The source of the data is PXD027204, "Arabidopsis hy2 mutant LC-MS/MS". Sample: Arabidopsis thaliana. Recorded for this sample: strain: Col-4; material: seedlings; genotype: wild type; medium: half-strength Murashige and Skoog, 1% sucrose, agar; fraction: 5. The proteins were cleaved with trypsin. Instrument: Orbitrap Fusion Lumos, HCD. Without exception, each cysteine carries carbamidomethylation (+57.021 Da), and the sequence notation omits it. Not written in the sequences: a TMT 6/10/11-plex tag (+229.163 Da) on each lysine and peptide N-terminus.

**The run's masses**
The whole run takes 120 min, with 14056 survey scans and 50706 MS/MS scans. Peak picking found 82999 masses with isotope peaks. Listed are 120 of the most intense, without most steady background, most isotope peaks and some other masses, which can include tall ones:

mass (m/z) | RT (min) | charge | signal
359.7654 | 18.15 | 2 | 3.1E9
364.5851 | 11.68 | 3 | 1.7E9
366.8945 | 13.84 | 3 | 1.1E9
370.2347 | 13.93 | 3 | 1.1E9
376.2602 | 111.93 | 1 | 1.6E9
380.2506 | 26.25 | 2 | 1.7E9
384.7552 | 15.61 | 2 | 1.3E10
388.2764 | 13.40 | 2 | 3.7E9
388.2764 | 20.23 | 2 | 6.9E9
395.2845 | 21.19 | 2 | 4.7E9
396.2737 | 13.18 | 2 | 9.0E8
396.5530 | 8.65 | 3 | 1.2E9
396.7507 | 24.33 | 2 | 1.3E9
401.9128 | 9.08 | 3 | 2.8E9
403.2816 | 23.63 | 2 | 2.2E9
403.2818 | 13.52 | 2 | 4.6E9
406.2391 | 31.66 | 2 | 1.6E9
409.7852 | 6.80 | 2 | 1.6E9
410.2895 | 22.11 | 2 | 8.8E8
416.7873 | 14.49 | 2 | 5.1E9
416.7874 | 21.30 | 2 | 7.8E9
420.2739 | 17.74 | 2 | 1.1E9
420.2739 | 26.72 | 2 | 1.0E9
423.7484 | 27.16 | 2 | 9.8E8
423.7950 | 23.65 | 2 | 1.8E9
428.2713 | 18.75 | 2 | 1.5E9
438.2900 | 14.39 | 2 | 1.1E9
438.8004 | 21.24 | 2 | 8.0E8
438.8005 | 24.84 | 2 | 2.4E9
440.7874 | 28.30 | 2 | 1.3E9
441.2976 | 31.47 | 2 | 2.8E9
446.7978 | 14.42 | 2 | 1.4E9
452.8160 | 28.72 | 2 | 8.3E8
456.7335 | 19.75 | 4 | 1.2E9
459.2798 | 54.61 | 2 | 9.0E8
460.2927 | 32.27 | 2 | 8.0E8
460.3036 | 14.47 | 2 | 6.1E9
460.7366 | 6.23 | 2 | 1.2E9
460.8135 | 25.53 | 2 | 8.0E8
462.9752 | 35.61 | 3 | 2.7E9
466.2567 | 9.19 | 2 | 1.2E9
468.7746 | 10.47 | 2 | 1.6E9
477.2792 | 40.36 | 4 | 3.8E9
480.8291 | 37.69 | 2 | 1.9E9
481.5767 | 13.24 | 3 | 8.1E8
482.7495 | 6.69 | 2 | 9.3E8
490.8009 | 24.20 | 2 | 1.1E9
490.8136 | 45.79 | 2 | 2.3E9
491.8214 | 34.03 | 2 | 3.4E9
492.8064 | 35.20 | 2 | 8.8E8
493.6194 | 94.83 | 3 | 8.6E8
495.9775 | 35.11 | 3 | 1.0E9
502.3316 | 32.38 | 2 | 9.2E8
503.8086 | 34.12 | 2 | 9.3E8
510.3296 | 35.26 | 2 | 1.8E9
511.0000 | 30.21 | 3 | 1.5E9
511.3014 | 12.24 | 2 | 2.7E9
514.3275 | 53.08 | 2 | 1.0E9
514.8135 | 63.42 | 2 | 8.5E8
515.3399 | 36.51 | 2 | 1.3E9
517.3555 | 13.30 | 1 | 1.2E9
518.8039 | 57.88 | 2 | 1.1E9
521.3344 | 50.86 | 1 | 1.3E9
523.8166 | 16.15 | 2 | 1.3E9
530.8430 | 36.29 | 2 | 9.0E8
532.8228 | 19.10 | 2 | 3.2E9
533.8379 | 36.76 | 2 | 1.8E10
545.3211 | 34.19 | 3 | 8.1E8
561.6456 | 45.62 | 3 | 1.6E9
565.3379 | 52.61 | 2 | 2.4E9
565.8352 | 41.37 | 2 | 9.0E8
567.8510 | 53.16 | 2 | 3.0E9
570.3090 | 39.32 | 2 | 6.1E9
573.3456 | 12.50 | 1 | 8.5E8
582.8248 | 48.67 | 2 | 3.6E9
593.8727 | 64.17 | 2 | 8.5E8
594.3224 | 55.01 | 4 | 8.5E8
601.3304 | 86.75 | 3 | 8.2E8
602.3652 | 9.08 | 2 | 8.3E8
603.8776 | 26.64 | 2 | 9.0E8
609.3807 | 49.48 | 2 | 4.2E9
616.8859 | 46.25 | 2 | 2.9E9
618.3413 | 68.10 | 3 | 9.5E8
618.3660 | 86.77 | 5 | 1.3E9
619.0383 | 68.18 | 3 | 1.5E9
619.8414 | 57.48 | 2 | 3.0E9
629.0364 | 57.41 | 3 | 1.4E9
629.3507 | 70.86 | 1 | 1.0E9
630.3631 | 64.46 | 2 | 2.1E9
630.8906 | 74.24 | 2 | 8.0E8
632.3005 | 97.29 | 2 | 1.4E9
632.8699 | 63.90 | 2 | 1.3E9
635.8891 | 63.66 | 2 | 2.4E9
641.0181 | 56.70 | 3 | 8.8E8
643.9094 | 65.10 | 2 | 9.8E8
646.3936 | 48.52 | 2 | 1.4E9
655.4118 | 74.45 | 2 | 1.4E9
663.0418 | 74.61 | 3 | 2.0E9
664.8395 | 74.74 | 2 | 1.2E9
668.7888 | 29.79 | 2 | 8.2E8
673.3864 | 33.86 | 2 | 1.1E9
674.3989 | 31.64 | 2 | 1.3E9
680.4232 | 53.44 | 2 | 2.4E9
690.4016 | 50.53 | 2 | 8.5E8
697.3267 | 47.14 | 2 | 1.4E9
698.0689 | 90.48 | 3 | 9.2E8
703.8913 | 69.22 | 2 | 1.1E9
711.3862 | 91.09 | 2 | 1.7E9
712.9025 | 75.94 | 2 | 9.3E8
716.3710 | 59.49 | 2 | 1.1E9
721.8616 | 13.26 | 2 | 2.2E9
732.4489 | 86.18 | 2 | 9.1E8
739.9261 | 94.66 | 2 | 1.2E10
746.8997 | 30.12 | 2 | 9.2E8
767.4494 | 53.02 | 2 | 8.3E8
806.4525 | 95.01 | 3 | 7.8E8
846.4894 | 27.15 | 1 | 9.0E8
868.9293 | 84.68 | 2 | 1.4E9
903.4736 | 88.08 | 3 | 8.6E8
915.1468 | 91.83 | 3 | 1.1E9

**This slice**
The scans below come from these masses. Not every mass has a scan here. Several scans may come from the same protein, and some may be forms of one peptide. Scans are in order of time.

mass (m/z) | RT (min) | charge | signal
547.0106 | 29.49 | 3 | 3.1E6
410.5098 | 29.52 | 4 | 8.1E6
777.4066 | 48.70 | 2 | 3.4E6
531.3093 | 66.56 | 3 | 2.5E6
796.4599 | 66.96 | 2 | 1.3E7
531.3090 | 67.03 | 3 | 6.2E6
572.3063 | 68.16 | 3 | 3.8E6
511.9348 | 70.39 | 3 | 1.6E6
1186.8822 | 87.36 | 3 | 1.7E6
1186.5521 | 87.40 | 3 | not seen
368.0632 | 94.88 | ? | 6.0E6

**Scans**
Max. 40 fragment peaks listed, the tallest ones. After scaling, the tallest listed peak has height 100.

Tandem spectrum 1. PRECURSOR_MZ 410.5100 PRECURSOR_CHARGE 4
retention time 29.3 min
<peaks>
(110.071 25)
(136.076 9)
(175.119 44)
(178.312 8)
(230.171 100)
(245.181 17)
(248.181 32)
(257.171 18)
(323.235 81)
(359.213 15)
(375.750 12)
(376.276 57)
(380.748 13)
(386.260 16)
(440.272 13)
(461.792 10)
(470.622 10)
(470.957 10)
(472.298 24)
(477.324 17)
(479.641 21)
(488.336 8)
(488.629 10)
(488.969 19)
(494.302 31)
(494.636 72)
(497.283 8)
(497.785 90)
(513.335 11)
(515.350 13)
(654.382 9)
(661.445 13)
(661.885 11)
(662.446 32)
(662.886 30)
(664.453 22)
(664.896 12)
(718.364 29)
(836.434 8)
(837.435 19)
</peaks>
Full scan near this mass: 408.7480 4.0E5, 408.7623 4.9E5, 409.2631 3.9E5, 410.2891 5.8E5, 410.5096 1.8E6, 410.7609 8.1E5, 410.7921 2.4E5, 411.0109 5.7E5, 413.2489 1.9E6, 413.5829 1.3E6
Top hit: YKEDIKR (prob. 90%)
Protein: Beta-glucosidase 26, peroxisomal (BGLU26, O64883)
Peak assignments:
mz,ion
136.076,Y immonium
175.119,y1
230.171,cleaved tag
323.235,y3++
375.750,b2++
380.748,y4++
440.272,b3++
488.969,b6+++
497.785,b4++
515.350,y2-NH3

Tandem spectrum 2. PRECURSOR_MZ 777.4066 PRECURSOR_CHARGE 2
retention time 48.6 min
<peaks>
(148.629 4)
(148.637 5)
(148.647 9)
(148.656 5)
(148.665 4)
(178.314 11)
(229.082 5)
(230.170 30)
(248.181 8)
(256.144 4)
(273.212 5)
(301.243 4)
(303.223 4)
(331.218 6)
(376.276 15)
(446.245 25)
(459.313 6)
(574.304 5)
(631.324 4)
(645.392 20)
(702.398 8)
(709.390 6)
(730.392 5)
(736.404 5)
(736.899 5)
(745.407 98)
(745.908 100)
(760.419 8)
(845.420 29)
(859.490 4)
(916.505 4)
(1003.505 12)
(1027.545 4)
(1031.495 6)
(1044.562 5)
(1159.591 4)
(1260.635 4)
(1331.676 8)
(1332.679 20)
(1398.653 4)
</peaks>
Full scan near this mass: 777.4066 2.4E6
Top hit: TDQGVDWM[Oxidation]K (prob. 99%)
Protein: Beta-glucosidase 26, peroxisomal (BGLU26, O64883)
Peak assignments:
mz,ion
230.170,cleaved tag
303.223,a1
331.218,b1
376.276,y1
446.245,b2
459.313,y2-CH4SO
574.304,b3
631.324,b4
645.392,y3-CH4SO
702.398,a5
709.390,y3
730.392,b5
745.407,precursor-CH4SO++
745.908,precursor-CH4SO++ iso1
760.419,y4-CH4SO
845.420,b6
859.490,y5-CH4SO
916.505,y6-CH4SO
1003.505,a7
1031.495,b7
1044.562,y7-CH4SO
1159.591,y8-CH4SO

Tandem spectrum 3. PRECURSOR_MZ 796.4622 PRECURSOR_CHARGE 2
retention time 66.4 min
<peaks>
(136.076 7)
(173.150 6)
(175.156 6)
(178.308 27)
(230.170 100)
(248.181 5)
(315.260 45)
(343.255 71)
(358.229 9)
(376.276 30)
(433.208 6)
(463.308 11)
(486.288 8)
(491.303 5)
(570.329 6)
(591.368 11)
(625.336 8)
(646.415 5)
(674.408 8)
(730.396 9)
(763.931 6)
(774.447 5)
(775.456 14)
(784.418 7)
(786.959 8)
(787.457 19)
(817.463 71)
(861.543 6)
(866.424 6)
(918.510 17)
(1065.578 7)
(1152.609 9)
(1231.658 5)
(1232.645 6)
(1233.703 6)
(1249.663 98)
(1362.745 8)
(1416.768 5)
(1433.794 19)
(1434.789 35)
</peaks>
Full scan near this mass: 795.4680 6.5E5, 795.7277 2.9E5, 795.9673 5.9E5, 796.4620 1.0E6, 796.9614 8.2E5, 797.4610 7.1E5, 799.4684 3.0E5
Top hit: LPSFTPEQSK (prob. 99%)
Protein: Beta-glucosidase 26, peroxisomal (BGLU26, O64883) (or a close relative)
Peak assignments:
mz,ion
230.170,cleaved tag
315.260,a1
343.255,b1
376.276,y1
433.208,int. PSFT
463.308,y2
591.368,y3
625.336,y9++
646.415,a4
674.408,b4
775.456,b5
787.457,precursor-H2O++
817.463,y5
918.510,y6
1065.578,y7
1152.609,y8
1231.658,y9-H2O
1232.645,y9-NH3
1249.663,y9

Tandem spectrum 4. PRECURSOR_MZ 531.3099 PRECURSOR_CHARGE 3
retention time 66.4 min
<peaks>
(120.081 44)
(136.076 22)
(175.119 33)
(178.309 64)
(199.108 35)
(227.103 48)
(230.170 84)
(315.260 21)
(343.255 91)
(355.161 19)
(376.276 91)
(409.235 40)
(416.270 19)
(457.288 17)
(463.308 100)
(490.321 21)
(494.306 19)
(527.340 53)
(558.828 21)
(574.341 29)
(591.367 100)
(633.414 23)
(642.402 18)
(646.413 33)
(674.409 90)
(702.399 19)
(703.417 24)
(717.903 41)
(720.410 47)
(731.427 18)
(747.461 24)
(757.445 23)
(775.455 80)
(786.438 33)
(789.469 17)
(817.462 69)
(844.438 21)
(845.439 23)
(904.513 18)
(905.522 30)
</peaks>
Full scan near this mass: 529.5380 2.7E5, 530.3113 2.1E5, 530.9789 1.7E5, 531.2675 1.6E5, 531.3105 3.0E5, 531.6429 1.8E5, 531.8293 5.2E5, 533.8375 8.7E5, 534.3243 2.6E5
Same neutral mass as scan 3, at another charge and at about the same time. The peaks in common include scan 3's b1, b4, b5, y1, y2, y3 and y5.
Top hit: LPSFTPEQSK (prob. 99%)
Protein: Beta-glucosidase 26, peroxisomal (BGLU26, O64883) (or a close relative)
Peak assignments:
mz,ion
120.081,F immonium
199.108,int. TP
227.103,int. PE
230.170,cleaved tag
315.260,a1
343.255,b1
355.161,int. PEQ
376.276,y1
409.235,y5++
463.308,y2
527.340,b3
574.341,y3-NH3
591.367,y3
646.413,a4
674.409,b4
702.399,y4-H2O
720.410,y4
747.461,a5
757.445,b5-H2O
775.455,b5
817.462,y5

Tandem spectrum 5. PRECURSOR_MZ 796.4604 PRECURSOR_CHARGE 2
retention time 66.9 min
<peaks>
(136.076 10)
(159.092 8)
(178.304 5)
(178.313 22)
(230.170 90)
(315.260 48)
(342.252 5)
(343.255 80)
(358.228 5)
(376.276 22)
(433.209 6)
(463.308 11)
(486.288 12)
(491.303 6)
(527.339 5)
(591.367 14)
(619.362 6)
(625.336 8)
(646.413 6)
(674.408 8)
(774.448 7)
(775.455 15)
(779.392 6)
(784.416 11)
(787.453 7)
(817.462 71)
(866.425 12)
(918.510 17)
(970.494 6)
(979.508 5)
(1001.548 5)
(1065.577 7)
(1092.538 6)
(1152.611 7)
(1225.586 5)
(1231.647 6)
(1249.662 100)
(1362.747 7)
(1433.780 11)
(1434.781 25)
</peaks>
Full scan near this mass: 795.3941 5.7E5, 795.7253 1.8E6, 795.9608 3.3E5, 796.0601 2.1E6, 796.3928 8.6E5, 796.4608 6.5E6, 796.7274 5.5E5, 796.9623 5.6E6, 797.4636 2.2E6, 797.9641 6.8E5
The same neutral mass as scan 4, at another charge and at about the same time. Recurring here: that scan's b1, b3, b4, b5, y1, y2, y3 and y5.
Top hit: LPSFTPEQSK (prob. 99%)
Protein: Beta-glucosidase 26, peroxisomal (BGLU26, O64883) (or a close relative)
Peak assignments:
mz,ion
230.170,cleaved tag
315.260,a1
343.255,b1
376.276,y1
433.209,int. PSFT
463.308,y2
527.339,b3
591.367,y3
625.336,y9++
646.413,a4
674.408,b4
775.455,b5
787.453,precursor-H2O++
817.462,y5
918.510,y6
1001.548,b7
1065.577,y7
1152.611,y8
1231.647,y9-H2O
1249.662,y9

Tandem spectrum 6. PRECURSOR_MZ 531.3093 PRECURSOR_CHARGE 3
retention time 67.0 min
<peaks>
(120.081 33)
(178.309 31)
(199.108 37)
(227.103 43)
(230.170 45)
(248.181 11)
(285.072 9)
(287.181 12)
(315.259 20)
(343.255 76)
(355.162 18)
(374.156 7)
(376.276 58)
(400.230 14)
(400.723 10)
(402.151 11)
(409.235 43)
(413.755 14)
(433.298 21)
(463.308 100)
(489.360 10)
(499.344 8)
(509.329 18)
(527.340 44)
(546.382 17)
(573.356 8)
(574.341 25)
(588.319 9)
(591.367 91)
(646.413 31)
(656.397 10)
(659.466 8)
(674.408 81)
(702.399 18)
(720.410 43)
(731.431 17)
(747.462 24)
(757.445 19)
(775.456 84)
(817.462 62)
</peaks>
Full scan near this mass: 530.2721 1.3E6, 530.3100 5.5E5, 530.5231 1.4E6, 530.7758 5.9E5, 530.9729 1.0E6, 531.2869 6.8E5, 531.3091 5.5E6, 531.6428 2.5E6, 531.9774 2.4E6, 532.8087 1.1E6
Same neutral mass as scan 5, at another charge and at about the same time. Shared peaks include that scan's b1, b3, b4, b5, y1, y2, y3 and y5.
Top hit: LPSFTPEQSK (prob. 99%)
Protein: Beta-glucosidase 26, peroxisomal (BGLU26, O64883) (or a close relative)
Peak assignments:
mz,ion
120.081,F immonium
199.108,int. TP
227.103,int. PE
230.170,cleaved tag
287.181,y3-H2O++
315.259,a1
343.255,b1
355.162,int. PEQ
376.276,y1
400.230,y5-H2O++
400.723,y5-NH3++
409.235,y5++
463.308,y2
499.344,a3
509.329,b3-H2O
527.340,b3
573.356,y3-H2O
574.341,y3-NH3
591.367,y3
646.413,a4
656.397,b4-H2O
674.408,b4
702.399,y4-H2O
720.410,y4
747.462,a5
757.445,b5-H2O
775.456,b5
817.462,y5

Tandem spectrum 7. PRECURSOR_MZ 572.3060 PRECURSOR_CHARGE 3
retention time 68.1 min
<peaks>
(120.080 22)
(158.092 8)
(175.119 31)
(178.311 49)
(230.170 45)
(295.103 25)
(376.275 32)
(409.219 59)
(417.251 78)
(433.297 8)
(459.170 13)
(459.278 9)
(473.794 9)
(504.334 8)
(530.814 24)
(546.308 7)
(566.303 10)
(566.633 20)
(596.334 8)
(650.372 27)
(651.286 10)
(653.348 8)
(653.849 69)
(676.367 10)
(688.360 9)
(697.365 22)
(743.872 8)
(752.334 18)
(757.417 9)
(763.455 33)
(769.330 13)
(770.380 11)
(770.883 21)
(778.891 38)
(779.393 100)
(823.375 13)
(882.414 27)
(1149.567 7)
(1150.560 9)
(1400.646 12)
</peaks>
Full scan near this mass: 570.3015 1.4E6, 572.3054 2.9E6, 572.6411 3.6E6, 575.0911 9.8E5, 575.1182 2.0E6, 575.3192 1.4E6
Top hit: MKDINMDSFR (prob. 99%)
Protein: Beta-glucosidase 26, peroxisomal (BGLU26, O64883)
Peak assignments:
mz,ion
120.080,F immonium
158.092,y1-NH3
175.119,y1
230.170,cleaved tag
409.219,y3
417.251,b3++
473.794,b4++
530.814,b5++
566.303,precursor-H2O+++
566.633,precursor-NH3+++
596.334,b6++
653.849,b7++
688.360,b8-H2O++
697.365,b8++
769.330,y6
882.414,y7

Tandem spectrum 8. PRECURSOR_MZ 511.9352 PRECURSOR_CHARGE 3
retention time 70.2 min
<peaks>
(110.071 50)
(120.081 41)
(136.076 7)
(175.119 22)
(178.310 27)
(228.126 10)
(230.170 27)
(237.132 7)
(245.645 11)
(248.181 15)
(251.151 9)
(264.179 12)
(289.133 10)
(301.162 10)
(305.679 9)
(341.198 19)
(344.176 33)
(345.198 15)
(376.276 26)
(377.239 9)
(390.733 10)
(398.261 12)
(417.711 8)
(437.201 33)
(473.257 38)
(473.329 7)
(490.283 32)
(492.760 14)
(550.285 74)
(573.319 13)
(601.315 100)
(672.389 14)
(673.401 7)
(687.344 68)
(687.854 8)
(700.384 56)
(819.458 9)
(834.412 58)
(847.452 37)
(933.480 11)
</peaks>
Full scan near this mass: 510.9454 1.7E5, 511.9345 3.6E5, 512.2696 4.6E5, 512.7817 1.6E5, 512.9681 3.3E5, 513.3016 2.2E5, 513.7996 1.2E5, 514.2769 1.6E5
Top hit: DQQVFHLMMR (prob. 99%)
Protein: O-fucosyltransferase family protein (AN1_LOCUS7477, A0A654ERU4)
Peak assignments:
mz,ion
110.071,H immonium
120.081,F immonium
175.119,y1
230.170,cleaved tag
251.151,int. HL
289.133,y2-NH3
344.176,y5++
345.198,b1
417.711,y6++
437.201,y3
473.257,b2
492.760,b6++
550.285,y4
573.319,a3
601.315,b3
672.389,a4
687.344,y5
700.384,b4
819.458,a5
834.412,y6
847.452,b5
933.480,y7

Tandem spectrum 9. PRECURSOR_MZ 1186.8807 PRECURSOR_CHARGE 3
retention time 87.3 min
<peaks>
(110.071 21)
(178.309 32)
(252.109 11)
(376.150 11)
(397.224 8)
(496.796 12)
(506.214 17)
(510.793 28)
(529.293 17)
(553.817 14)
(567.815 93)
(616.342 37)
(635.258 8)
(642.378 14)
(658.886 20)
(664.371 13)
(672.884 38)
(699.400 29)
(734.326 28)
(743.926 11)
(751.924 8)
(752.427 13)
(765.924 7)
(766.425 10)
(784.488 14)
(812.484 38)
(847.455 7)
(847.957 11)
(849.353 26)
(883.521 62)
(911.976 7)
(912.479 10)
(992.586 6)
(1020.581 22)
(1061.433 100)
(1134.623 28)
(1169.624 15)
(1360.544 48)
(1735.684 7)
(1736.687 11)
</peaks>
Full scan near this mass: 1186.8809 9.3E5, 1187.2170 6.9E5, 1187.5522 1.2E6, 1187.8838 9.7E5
Top hit: NGQIGIAHNPLWYEPYDPSDPDDVEGCNR selected as M+1 (prob. 99%)
Protein: Beta-glucosidase 26, peroxisomal (BGLU26, O64883)
Peak assignments:
mz,ion
110.071,H immonium
252.109,int. HN
376.150,int. PYD
397.224,int. PLW
506.214,y4
510.793,b8++
529.293,b3
567.815,b9++
616.342,b10++
635.258,y5
642.378,b4
664.371,b11-NH3++
672.884,b11++
699.400,b5
734.326,y6
765.924,b12++
766.425,b12++ iso1
784.488,a6
812.484,b6
847.455,b13++
847.957,b13++ iso1
849.353,y7
883.521,b7
911.976,b14++
912.479,b14++ iso1
992.586,a8
1020.581,b8
1061.433,y9
1134.623,b9
1360.544,y12
1735.684,y15
1736.687,y15 iso1

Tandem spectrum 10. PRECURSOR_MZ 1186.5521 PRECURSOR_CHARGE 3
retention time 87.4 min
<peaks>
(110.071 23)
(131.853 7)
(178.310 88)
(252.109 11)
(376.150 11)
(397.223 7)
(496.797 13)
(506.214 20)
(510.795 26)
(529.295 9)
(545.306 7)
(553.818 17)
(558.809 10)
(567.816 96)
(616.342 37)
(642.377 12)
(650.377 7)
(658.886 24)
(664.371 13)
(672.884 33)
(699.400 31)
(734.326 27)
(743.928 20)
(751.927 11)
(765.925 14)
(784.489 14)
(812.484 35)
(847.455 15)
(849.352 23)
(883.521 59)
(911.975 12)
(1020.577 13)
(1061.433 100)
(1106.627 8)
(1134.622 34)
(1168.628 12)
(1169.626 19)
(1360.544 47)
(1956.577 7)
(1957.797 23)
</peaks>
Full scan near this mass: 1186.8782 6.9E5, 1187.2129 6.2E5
Top hit: NGQIGIAHNPLWYEPYDPSDPDDVEGCNR (prob. 99%)
Protein: Beta-glucosidase 26, peroxisomal (BGLU26, O64883)
Peak assignments:
mz,ion
110.071,H immonium
252.109,int. HN
376.150,int. PYD
397.223,int. PLW
506.214,y4
510.795,b8++
529.295,b3
558.809,b9-H2O++
567.816,b9++
616.342,b10++
642.377,b4
664.371,b11-NH3++
672.884,b11++
699.400,b5
734.326,y6
765.925,b12++
784.489,a6
812.484,b6
847.455,b13++
849.352,y7
883.521,b7
911.975,b14++
1020.577,b8
1061.433,y9
1106.627,a9
1134.622,b9
1360.544,y12

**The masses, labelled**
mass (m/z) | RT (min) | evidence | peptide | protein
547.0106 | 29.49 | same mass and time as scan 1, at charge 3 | YKEDIKR | BGLU26
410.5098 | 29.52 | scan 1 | YKEDIKR | BGLU26
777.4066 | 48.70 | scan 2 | TDQGVDWM[Oxidation]K | BGLU26
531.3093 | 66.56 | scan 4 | LPSFTPEQSK | BGLU26 (or a close relative)
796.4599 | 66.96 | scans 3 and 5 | LPSFTPEQSK | BGLU26 (or a close relative)
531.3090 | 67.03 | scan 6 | LPSFTPEQSK | BGLU26 (or a close relative)
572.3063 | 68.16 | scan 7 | MKDINMDSFR | BGLU26
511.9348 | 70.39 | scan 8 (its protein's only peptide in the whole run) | DQQVFHLMMR | O-fucosyltransferase family protein (A0A654ERU4) (rests on one peptide)
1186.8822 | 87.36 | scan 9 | NGQIGIAHNPLWYEPYDPSDPDDVEGCNR selected as M+1 | BGLU26
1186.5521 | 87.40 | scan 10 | NGQIGIAHNPLWYEPYDPSDPDDVEGCNR | BGLU26
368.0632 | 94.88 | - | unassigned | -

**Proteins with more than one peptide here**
- Scans 1, 2, 3, 4, 5, 6, 7, 9 and 10: 5 peptides of Beta-glucosidase 26, peroxisomal (BGLU26, O64883). These scans cover residues 75-91, 245-273, 303-312 and 346-354 of its 560 residues. 1 of the peptides could also come from a close relative.